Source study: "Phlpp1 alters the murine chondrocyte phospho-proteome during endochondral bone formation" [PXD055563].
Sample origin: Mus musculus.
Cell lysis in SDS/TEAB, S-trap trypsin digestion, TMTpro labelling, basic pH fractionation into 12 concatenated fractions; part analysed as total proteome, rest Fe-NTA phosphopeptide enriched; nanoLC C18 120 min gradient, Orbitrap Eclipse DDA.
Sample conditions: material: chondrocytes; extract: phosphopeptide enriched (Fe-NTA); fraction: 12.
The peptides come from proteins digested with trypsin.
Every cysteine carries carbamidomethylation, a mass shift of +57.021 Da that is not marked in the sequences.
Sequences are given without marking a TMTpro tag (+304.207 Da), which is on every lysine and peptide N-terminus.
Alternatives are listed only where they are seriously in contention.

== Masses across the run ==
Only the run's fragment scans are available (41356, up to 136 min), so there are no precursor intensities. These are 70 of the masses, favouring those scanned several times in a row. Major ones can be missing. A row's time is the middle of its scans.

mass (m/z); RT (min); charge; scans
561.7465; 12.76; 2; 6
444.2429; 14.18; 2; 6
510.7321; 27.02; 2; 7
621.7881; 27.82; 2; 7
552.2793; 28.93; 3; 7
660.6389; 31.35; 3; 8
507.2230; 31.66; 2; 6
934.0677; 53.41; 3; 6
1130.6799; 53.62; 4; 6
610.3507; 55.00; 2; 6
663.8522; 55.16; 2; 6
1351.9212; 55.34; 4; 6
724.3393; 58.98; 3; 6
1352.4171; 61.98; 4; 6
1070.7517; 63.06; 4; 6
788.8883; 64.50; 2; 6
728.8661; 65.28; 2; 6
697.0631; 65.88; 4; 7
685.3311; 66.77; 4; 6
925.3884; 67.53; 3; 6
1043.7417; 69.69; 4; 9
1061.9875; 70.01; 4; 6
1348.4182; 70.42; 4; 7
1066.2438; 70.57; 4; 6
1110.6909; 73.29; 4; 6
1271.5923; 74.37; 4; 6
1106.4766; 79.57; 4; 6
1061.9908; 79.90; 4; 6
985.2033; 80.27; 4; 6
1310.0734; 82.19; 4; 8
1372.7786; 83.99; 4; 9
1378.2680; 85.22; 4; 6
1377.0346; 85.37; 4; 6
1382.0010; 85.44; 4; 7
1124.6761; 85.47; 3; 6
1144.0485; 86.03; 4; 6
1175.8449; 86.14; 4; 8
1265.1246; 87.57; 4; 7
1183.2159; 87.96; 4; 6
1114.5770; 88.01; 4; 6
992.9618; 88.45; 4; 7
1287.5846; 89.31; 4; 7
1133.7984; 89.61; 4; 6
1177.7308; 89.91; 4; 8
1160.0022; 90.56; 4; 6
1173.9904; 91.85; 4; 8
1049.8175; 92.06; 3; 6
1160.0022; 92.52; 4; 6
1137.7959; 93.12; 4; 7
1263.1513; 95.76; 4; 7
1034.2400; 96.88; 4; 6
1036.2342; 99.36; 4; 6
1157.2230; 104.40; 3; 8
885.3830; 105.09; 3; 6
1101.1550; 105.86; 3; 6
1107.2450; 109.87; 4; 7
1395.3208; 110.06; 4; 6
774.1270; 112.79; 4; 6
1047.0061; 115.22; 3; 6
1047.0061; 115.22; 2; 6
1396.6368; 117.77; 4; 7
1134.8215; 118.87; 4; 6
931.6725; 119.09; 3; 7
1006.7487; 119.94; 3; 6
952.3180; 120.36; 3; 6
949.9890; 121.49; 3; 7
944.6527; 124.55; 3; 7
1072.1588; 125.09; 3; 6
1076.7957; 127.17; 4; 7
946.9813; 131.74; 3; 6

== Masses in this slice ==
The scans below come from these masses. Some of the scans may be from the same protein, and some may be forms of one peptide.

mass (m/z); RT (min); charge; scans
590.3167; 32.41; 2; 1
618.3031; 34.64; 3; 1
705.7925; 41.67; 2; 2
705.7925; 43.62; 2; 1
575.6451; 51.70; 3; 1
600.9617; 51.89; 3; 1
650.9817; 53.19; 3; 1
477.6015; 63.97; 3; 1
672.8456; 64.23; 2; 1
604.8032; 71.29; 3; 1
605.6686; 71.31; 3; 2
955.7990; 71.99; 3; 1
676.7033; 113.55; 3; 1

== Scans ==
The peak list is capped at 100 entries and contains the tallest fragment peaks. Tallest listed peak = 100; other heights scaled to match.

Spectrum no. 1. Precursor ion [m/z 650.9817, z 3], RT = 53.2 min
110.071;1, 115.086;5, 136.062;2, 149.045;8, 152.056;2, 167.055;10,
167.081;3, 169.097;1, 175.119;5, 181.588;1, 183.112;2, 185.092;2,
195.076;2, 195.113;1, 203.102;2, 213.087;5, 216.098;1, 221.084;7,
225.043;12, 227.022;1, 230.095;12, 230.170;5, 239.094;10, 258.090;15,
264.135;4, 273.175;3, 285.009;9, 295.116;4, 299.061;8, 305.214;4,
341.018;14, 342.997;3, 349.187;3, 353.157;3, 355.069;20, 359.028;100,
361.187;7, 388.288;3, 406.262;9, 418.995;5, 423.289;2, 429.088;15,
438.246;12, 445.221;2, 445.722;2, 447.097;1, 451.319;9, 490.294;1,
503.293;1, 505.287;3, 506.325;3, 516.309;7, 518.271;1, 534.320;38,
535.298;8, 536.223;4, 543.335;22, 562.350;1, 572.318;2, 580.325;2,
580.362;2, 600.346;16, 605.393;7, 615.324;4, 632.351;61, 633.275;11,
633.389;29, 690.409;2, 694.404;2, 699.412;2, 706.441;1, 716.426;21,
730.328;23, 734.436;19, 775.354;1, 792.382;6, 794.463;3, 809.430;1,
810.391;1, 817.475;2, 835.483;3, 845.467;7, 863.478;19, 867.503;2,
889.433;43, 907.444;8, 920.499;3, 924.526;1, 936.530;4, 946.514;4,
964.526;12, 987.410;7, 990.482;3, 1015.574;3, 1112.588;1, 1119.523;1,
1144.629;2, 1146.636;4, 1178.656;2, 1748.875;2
Labelled peaks:
175.119: y1 +R
536.223: y4 +PS[+79.9663]P
633.275: y5 +P
730.328: y6 +P
987.410: y8 +PC
406.262: b1 +T
534.320: b2 +Q
633.389: b3 +V
734.436: b4 +T
863.478: b5 +E
964.526: b6 +T
438.246: y4-H3PO4
535.298: y5-H3PO4
632.351: y6-H3PO4
792.382: y7-H3PO4
889.433: y8-H3PO4
445.221: y8-H3PO4++
990.482: y9-H3PO4
1119.523: y10-H3PO4
516.309: b2-H2O
716.426: b4-H2O
845.467: b5-H2O
946.514: b6-H2O
506.325: a2
605.393: a3
706.441: a4
835.483: a5
936.530: a6
195.113: internal-PP
230.095: internal-PC-CO
258.090: internal-PC
305.214: intact tag
Suggested sequence: TQVTETPCPPPS[+79.9663]PR
Confidence in the match: firm, 99%
From: Kelch domain-containing protein 4 (Klhdc4, Q921I2)

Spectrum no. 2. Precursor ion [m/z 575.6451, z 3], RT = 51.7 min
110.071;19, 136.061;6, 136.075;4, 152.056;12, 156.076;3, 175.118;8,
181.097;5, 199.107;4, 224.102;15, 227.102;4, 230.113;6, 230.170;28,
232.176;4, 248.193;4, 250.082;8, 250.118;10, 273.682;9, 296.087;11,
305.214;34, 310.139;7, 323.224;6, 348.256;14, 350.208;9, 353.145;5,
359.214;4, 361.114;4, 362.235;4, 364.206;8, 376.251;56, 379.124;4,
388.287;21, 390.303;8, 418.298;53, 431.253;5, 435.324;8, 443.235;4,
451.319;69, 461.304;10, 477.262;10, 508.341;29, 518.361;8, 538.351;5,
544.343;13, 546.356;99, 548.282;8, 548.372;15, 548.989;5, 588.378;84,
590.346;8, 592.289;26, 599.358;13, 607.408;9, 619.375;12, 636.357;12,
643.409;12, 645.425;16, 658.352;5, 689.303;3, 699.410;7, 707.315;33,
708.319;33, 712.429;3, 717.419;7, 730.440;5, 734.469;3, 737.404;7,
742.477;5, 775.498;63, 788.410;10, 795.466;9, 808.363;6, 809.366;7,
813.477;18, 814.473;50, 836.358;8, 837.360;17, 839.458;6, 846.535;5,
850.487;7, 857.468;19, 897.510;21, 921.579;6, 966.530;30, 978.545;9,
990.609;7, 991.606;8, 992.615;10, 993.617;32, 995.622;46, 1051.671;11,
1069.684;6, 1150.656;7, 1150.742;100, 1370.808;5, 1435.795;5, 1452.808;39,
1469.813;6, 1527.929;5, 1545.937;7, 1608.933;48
Labelled peaks:
451.319: y1 +K
588.378: y2 +H
717.419: y3 +E
359.214: y3++
814.473: y4 +P
418.298: b1 +L
546.356: b2 +Q
643.409: b3 +P
730.440: b4 +S
699.410: y3-H2O
350.208: y3-H2O++
897.510: y5-H3PO4
712.429: b4-H2O
813.477: b5-H3PO4
390.303: a1
518.361: a2
110.071: H immonium
305.214: intact tag
Suggested sequence: LQPST[+79.9663]PEHK
Confidence in the match: firm, 98%
From: Fizzy-related protein homolog (Fzr1, Q9R1K5)

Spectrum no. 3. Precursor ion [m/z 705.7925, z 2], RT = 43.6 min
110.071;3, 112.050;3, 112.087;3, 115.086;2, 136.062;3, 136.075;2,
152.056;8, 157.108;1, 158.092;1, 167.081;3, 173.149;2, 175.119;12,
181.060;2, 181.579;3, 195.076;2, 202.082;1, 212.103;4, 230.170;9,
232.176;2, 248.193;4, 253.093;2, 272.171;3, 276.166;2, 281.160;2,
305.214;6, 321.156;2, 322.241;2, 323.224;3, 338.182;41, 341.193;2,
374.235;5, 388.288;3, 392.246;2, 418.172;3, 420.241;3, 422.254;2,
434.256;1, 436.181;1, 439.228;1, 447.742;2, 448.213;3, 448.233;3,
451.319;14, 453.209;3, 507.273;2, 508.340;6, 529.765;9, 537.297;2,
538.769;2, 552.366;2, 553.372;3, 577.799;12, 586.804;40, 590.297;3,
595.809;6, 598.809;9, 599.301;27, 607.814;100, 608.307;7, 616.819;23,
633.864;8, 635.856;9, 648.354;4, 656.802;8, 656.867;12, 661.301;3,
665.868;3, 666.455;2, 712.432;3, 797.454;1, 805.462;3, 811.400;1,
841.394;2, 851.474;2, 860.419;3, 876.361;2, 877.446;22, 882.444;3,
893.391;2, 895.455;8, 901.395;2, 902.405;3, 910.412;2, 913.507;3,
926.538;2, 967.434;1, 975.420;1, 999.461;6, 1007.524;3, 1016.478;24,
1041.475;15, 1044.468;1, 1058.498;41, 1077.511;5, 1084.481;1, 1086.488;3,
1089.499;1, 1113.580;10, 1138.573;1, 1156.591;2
Labelled peaks:
175.119: y1 +R
338.182: y2 +Y
453.209: y3 +D
157.108: y1-H2O
158.092: y1-NH3
321.156: y2-NH3
436.181: y3-NH3
841.394: y6-H3PO4
537.297: b2-H3PO4
975.420: b5-H3PO4
656.802: p-H3PO4++
112.087: R-NH3 immonium
136.075: Y immonium
305.214: intact tag
Suggested sequence: S[+79.9663]YS[+79.9663]RDYR
Confidence in the match: fair, 80%
Also possible: SY[+79.9663]S[+79.9663]RDYR (speculative, 5%)
From: Transformer-2 protein homolog beta (Tra2b, P62996)

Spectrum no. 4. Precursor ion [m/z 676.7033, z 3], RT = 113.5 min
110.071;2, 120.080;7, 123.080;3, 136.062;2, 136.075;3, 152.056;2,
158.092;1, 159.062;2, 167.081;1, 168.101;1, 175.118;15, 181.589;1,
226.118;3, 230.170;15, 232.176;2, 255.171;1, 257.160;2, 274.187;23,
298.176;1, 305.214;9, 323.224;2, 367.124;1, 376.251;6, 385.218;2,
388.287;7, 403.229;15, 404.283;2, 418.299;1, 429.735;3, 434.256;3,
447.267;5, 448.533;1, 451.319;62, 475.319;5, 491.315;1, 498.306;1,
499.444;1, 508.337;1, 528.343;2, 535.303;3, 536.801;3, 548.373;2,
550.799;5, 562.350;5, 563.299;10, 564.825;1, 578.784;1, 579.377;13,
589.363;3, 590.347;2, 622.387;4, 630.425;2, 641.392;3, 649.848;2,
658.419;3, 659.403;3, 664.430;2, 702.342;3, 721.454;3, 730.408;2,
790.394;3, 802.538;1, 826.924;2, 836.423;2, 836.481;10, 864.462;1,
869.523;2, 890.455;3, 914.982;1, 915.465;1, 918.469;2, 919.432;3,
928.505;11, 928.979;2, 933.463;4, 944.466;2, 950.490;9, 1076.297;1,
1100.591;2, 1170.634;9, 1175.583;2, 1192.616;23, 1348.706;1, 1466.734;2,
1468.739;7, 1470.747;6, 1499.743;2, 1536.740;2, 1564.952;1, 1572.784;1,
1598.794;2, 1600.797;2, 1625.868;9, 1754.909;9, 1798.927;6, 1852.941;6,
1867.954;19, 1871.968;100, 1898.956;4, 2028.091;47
Labelled peaks:
175.118: y1 +R
274.187: y2 +V
403.229: y3 +E
730.408: y6 +VID
928.505: y8 +PT
1192.616: y10 +LE[+21.9819]
826.924: y14++
376.251: b1 +A
475.319: b2 +V
622.387: b3 +F
721.454: b4 +V
836.481: b5 +D
1100.591: b7 +LE[+21.9819]
1625.868: b12
1754.909: b13 +E
158.092: y1-NH3
257.160: y2-NH3
385.218: y3-H2O
1175.583: y10-NH3
1536.740: y13-NH3
2028.091: p
298.176: internal-PTV
120.080: F immonium
305.214: intact tag
Suggested sequence: AVFVDLEPTVIDEVR with a sodium ion in place of a proton (+21.982 Da) (unlocalised)
Confidence in the match: good, 90%
From: Tubulin alpha-1A chain (Tuba1a, P68369) (or a close relative)

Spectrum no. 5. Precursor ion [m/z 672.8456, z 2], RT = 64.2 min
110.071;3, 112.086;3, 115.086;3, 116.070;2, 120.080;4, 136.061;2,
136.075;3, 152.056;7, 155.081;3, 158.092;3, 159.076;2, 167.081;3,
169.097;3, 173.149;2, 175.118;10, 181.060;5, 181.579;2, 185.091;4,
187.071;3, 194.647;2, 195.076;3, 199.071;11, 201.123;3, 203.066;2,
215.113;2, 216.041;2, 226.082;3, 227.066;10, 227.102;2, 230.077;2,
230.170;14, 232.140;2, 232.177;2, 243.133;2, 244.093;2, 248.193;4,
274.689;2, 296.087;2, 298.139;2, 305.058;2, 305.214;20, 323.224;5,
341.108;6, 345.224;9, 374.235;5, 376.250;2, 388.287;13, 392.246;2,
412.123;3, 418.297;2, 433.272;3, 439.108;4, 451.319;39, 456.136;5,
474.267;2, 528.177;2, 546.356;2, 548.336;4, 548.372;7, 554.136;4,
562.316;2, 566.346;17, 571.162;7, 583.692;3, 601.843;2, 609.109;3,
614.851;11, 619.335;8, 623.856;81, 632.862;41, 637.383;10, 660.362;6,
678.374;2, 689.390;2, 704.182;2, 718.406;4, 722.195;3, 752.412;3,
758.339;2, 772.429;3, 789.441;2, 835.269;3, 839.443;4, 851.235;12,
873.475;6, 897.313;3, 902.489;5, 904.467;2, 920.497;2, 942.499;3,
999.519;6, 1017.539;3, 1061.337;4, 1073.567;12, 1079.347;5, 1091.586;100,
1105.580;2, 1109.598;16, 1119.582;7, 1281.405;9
Labelled peaks:
175.118: y1 +R
232.140: y2 +G
345.224: y3 +L
474.267: y4 +E
772.429: y7 +GQL
873.475: y8 +T
758.339: b4
158.092: y1-NH3
215.113: y2-NH3
660.362: b4-H3PO4
902.489: b6-H3PO4
623.856: p-H3PO4++
112.086: R-NH3 immonium
305.214: intact tag
Suggested sequence: S[+79.9663]TGQLELGR
Confidence in the match: good, 90%
Also possible: ST[+79.9663]GQLELGR (speculative, 5%)
From: Arf-GAP with GTPase, ANK repeat and PH domain-containing protein 1 (Agap1, E9Q3K3)

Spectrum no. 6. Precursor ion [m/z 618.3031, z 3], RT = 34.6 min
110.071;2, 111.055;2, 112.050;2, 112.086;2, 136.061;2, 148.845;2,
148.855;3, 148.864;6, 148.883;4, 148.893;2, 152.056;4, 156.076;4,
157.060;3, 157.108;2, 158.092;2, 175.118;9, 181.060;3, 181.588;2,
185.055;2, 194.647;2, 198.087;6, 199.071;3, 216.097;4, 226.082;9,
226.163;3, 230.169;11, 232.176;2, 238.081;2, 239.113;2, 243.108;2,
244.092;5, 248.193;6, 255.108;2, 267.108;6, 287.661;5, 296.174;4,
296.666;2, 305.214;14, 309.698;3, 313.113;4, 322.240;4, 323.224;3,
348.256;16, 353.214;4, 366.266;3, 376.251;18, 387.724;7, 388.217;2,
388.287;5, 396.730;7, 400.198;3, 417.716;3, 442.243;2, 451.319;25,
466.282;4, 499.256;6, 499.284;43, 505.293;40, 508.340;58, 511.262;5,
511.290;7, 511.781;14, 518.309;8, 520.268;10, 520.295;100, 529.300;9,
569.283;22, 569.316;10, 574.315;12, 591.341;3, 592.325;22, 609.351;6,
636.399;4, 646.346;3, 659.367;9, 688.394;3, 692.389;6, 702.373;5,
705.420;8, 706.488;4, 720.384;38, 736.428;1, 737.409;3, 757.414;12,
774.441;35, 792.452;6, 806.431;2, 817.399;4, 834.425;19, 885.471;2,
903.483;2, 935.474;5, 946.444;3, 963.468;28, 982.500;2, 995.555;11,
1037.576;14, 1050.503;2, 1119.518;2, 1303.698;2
Labelled peaks:
451.319: y1 +K
226.163: y1++
508.340: y2 +G
636.399: y3 +Q
376.251: b1 +A
505.293: b2 +E
592.325: b3 +S
720.384: b4 +Q
834.425: b5 +N
963.468: b6 +E
1050.503: b7 +S
705.420: y4-H3PO4
353.214: y4-H3PO4++
792.452: y5-H3PO4
396.730: y5-H3PO4++
574.315: b3-H2O
702.373: b4-H2O
817.399: b5-NH3
946.444: b6-NH3
1119.518: b8-H3PO4
348.256: a1
692.389: a4
806.431: a5
935.474: a6
305.214: intact tag
Suggested sequence: AESQNESS[+79.9663]QGK
Confidence in the match: firm, 98%
From: Serine/threonine-protein kinase tousled-like 1 (Tlk1, Q8C0V0)

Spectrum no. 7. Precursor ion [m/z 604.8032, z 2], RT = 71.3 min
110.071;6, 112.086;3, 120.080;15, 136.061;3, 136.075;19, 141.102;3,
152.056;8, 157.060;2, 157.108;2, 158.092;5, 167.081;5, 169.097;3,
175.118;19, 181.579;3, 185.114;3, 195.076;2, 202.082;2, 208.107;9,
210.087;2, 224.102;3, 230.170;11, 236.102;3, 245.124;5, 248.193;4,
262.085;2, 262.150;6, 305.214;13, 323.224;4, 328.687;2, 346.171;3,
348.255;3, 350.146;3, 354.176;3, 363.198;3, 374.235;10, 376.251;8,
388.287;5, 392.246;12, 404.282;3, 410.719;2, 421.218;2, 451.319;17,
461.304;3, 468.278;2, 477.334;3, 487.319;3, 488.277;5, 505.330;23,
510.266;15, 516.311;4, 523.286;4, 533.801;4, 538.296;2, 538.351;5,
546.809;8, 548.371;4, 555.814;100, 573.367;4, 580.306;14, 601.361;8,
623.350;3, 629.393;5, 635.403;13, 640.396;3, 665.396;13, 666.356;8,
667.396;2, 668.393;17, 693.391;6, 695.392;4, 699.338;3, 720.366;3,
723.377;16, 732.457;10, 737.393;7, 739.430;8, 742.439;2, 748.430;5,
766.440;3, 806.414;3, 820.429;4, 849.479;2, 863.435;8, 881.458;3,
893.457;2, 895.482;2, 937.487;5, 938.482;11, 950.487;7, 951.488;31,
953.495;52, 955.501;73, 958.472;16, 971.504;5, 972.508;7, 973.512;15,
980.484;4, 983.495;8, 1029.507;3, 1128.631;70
Labelled peaks:
175.118: y1 +R
262.150: y2 +S
363.198: y3 +T
510.266: y4 +F
623.350: y5 +L
737.393: y6 +N
699.338: b3 +S[+79.9663]NL
157.108: y1-H2O
158.092: y1-NH3
245.124: y2-NH3
346.171: y3-NH3
720.366: y6-NH3
488.277: b2-H3PO4
601.361: b3-H3PO4
748.430: b4-H3PO4
849.479: b5-H3PO4
555.814: p-H3PO4++
112.086: R-NH3 immonium
120.080: F immonium
305.214: intact tag
Suggested sequence: S[+79.9663]NLFTSR
Confidence in the match: good, 90%
Also possible: S[+79.9663]NIFTSR (speculative, 10%)
From: Arf-GAP with GTPase, ANK repeat and PH domain-containing protein 1 (Agap1, E9Q3K3) (or a close relative)

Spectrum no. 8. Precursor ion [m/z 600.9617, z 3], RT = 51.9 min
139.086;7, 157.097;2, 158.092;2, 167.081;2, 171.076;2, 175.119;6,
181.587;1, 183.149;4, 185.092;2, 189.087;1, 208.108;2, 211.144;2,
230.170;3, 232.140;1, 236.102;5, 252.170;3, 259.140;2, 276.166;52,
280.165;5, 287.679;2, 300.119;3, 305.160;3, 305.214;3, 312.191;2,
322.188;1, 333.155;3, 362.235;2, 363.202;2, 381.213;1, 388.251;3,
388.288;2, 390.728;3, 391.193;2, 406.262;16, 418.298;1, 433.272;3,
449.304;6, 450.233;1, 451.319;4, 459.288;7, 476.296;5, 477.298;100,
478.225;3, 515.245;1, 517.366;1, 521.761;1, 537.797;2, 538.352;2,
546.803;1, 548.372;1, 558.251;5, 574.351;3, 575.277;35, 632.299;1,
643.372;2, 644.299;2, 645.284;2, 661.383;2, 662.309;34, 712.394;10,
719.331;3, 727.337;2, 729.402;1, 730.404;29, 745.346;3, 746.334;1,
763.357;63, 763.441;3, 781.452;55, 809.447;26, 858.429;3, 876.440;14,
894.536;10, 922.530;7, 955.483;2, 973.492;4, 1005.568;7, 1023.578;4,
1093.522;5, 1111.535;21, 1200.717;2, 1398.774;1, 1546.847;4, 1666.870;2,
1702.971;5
Labelled peaks:
175.119: y1 +R
276.166: y2 +T
391.193: y3 +D
478.225: y4 +S
575.277: y5 +P
662.309: y6 +S
763.357: y7 +T
876.440: y8 +L
973.492: y9 +P
406.262: b1 +T
477.298: b2 +A
574.351: b3 +P
661.383: b4 +S
158.092: y1-NH3
259.140: y2-NH3
558.251: y5-NH3
644.299: y6-H2O
645.284: y6-NH3
745.346: y7-H2O
746.334: y7-NH3
858.429: y8-H2O
955.483: y9-H2O
521.761: y10-H3PO4++
459.288: b2-H2O
643.372: b4-H2O
730.404: b5-H3PO4
449.304: a2
157.097: internal-PS-CO
167.081: internal-PS-H2O
171.076: internal-TS-H2O
183.149: internal-PL-CO
185.092: internal-PS
189.087: internal-TS
211.144: internal-PL
300.119: internal-PSD
312.191: internal-PLT
305.214: intact tag
Suggested sequence: TAPSS[+79.9663]PLTSPSDTR
Confidence in the match: firm, 98%
From: Testis-expressed protein 2 (Tex2, Q6ZPJ0)

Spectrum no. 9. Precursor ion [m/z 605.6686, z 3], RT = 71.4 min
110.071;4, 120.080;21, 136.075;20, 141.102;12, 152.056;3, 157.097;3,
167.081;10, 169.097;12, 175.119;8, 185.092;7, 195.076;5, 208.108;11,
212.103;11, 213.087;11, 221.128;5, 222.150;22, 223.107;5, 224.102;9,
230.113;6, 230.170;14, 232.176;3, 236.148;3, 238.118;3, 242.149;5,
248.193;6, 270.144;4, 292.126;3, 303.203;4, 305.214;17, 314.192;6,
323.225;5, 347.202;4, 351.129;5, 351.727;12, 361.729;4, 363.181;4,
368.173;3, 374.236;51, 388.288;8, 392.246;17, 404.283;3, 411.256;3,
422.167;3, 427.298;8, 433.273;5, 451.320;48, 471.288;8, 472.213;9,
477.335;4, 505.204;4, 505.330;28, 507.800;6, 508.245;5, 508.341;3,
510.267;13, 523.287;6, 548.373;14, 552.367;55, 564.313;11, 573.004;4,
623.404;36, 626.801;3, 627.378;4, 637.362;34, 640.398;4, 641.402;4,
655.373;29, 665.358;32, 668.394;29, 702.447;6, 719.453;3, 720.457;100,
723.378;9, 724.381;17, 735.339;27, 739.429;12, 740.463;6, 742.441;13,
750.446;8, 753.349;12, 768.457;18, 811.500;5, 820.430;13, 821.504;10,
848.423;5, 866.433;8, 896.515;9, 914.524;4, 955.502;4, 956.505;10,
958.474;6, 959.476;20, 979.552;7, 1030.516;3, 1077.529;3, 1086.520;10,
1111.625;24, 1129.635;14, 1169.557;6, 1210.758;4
Labelled peaks:
451.320: y1 +K
552.367: y2 +T
623.404: y3 +A
720.457: y4 +P
821.504: y5 +T
411.256: y5++
472.213: b1 +S[+79.9663]
753.349: b4 +PPS
866.433: b5 +L
303.203: y3-H2O++
702.447: y4-H2O
351.727: y4-H2O++
471.288: b2-H3PO4
655.373: b4-H3PO4
735.339: b4-H2O
768.457: b5-H3PO4
848.423: b5-H2O
896.515: b6-H3PO4
1077.529: b7-H2O
573.004: p-H3PO4+++
270.144: internal-TPA
523.287: internal-PPSLQ
305.214: intact tag
Suggested sequence: S[+79.9663]PPSLQTPATK
Confidence in the match: firm, 99%
From: Metastasis-associated protein MTA3 (Mta3, Q924K8)

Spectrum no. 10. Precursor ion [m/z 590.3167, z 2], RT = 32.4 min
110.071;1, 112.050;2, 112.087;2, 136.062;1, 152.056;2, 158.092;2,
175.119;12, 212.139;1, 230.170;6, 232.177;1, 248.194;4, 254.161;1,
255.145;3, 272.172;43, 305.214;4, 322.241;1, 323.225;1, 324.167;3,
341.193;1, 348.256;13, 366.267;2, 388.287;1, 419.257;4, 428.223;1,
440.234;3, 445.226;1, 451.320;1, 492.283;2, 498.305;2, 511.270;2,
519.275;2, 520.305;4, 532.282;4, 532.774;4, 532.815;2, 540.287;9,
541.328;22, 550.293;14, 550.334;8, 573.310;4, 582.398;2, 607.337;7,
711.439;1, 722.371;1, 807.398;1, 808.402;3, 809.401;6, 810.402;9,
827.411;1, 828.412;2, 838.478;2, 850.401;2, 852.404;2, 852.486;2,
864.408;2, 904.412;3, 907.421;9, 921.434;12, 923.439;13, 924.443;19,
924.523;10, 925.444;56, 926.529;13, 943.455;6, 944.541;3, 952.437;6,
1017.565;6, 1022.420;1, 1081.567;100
Labelled peaks: nothing assigned
Suggested sequence: unidentified

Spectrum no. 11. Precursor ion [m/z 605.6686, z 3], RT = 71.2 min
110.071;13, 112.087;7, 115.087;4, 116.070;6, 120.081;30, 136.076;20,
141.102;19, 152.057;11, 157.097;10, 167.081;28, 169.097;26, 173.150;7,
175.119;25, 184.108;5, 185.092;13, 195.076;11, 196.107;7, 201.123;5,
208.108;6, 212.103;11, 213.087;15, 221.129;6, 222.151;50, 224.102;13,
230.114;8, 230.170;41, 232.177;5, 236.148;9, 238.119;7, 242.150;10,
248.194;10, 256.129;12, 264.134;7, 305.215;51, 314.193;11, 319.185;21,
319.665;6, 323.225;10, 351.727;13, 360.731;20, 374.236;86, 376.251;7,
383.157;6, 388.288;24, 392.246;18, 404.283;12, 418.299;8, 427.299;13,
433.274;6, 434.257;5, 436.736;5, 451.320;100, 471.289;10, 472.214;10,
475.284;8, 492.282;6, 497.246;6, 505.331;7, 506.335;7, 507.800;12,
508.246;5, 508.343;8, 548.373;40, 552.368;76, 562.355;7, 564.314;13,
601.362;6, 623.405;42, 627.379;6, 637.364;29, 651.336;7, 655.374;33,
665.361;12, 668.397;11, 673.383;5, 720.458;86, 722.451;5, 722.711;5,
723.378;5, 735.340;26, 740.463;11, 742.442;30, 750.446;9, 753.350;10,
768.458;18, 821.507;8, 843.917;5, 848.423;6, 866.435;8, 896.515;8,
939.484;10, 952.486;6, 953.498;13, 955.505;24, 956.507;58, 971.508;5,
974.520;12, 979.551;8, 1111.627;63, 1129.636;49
Same precursor as scan 9 and at about the same time. Recurring here: that scan's b1, b4, b5, y1, y2, y3, y4 and y5.
Labelled peaks:
451.320: y1 +K
552.368: y2 +T
623.405: y3 +A
720.458: y4 +P
360.731: y4++
821.507: y5 +T
475.284: y6++ +Q
472.214: b1 +S[+79.9663]
753.350: b4 +PPS
866.435: b5 +L
351.727: y4-H2O++
471.289: b2-H3PO4
655.374: b4-H3PO4
735.340: b4-H2O
768.458: b5-H3PO4
848.423: b5-H2O
896.515: b6-H3PO4
305.215: intact tag
Suggested sequence: S[+79.9663]PPSLQTPATK
Confidence in the match: firm, 99%
From: Metastasis-associated protein MTA3 (Mta3, Q924K8)

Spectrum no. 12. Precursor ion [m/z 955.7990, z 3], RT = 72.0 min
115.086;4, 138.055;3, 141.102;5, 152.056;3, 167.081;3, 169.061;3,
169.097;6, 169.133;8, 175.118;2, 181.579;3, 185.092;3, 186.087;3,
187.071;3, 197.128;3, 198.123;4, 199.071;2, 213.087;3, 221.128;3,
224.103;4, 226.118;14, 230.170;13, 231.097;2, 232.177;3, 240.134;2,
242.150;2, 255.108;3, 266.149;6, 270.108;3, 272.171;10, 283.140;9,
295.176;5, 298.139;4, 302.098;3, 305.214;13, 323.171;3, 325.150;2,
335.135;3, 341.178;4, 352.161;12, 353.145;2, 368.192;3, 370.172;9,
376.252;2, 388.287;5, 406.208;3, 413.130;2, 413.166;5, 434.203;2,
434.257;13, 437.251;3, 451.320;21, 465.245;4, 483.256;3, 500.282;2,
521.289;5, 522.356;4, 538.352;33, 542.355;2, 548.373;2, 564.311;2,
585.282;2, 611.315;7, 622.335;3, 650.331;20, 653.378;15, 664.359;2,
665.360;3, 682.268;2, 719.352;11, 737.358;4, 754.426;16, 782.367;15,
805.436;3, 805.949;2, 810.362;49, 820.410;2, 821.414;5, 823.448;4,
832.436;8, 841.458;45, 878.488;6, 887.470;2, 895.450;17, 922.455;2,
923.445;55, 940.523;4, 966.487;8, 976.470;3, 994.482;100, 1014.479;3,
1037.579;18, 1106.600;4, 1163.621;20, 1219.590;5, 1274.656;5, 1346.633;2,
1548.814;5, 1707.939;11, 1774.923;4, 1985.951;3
Labelled peaks:
451.320: y1 +K
538.352: y2 +S
653.378: y3 +D
754.426: y4 +T
841.458: y5 +S
940.523: y6 +V
1037.579: y7 +P
434.257: b1 +E
521.289: b2 +S
650.331: b3 +E
810.362: b4 +C
923.445: b5 +L
994.482: b6 +A
1219.590: b8 +PQ
823.448: y5-H2O
1106.600: y8-H3PO4
1163.621: y9-H3PO4
1548.814: y13-H3PO4
887.470: y15-H3PO4++
976.470: b6-H2O
622.335: a3
782.367: a4
895.450: a5
966.487: a6
141.102: internal-AP-CO
169.097: internal-AP
169.133: internal-PV-CO
186.087: internal-QG
197.128: internal-PV
198.123: internal-PQ-CO
226.118: internal-PQ
242.150: internal-LQ
283.140: internal-PQG
370.172: internal-PQGS
483.256: internal-PQGSL
611.315: internal-PQGSLQ
305.214: intact tag
Suggested sequence: ESECLAPQGSLQGS[+79.9663]PVSTDSK
Confidence in the match: firm, 99%
From: Cell division cycle-associated protein 2 (Cdca2, Q14B71)

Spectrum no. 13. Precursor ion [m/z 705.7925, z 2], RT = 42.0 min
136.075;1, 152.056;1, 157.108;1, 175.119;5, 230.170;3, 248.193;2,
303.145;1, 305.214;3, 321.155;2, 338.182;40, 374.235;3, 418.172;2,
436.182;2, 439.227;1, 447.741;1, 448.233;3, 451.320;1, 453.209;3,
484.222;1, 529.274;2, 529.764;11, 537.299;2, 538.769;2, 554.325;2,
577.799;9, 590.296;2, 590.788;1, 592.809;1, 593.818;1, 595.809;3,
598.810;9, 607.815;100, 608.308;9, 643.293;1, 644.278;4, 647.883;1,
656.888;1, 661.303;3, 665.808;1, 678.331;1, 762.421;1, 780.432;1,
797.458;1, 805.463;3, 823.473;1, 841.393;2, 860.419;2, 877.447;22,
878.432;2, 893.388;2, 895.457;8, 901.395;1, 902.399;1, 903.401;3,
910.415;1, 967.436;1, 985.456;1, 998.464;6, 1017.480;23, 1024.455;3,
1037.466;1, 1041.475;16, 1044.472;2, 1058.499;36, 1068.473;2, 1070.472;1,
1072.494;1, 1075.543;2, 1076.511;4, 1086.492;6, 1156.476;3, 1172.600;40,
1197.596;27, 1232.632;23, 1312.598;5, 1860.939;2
Labelled peaks:
175.119: y1 +R
338.182: y2 +Y
453.209: y3 +D
157.108: y1-H2O
321.155: y2-NH3
436.182: y3-NH3
678.331: y5-H3PO4
841.393: y6-H3PO4
537.299: b2-H3PO4
136.075: Y immonium
305.214: intact tag
Suggested sequence: S[+79.9663]YS[+79.9663]RDYR
Confidence in the match: good, 90%
From: Transformer-2 protein homolog beta (Tra2b, P62996)

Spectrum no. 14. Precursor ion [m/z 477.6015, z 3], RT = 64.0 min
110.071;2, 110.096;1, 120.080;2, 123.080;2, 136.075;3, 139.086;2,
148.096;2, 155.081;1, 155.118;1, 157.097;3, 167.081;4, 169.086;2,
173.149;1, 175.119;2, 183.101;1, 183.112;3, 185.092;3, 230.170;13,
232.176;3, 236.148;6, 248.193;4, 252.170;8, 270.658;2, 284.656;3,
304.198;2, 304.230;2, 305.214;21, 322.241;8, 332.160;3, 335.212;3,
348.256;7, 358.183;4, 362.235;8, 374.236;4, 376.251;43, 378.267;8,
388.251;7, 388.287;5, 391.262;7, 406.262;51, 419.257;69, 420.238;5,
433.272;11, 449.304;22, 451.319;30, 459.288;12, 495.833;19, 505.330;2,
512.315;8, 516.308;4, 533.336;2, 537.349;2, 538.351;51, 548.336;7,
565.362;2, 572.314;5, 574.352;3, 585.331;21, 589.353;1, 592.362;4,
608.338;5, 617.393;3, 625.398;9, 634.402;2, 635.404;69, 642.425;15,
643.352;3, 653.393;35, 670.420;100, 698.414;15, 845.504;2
Labelled peaks:
451.319: y1 +K
538.351: y2 +S
635.404: y3 +P
419.257: b1 +N
516.308: b2 +P
617.393: y3-H2O
585.331: b3-H3PO4
698.414: b4-H3PO4
391.262: a1
305.214: intact tag
Suggested sequence: NPS[+79.9663]LPSK
Confidence in the match: good, 95%
From: Epidermal growth factor receptor substrate 15-like 1 (Eps15l1, Q60902)

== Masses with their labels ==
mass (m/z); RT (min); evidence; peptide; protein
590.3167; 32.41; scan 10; unknown; -
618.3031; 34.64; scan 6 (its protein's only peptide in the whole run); AESQNESS[+79.9663]QGK; Tlk1 (rests on one peptide)
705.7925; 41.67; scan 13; S[+79.9663]YS[+79.9663]RDYR; Tra2b
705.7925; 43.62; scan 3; S[+79.9663]YS[+79.9663]RDYR (site uncertain); Tra2b
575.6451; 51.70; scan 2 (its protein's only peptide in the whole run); LQPST[+79.9663]PEHK; Fzr1 (rests on one peptide)
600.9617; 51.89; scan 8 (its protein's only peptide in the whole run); TAPSS[+79.9663]PLTSPSDTR; Tex2 (rests on one peptide)
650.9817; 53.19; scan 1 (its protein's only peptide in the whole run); TQVTETPCPPPS[+79.9663]PR; Klhdc4 (rests on one peptide)
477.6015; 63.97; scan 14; NPS[+79.9663]LPSK; Eps15l1
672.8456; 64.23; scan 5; S[+79.9663]TGQLELGR (site uncertain); Agap1
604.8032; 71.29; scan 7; S[+79.9663]NLFTSR; Agap1 (or a close relative)
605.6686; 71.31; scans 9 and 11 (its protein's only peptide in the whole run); S[+79.9663]PPSLQTPATK; Mta3 (rests on one peptide)
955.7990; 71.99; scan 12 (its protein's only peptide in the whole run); ESECLAPQGSLQGS[+79.9663]PVSTDSK; Cdca2 (rests on one peptide)
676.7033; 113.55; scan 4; AVFVDLEPTVIDEVR with a sodium ion in place of a proton (+21.982 Da) (unlocalised); Tuba1a (or a close relative)

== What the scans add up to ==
- Scans 5 and 7: 2 peptides of Arf-GAP with GTPase, ANK repeat and PH domain-containing protein 1 (Agap1, E9Q3K3). These scans cover residues 92-100 and 567-573 of its 1056 residues. 1 of the peptides could also come from a close relative.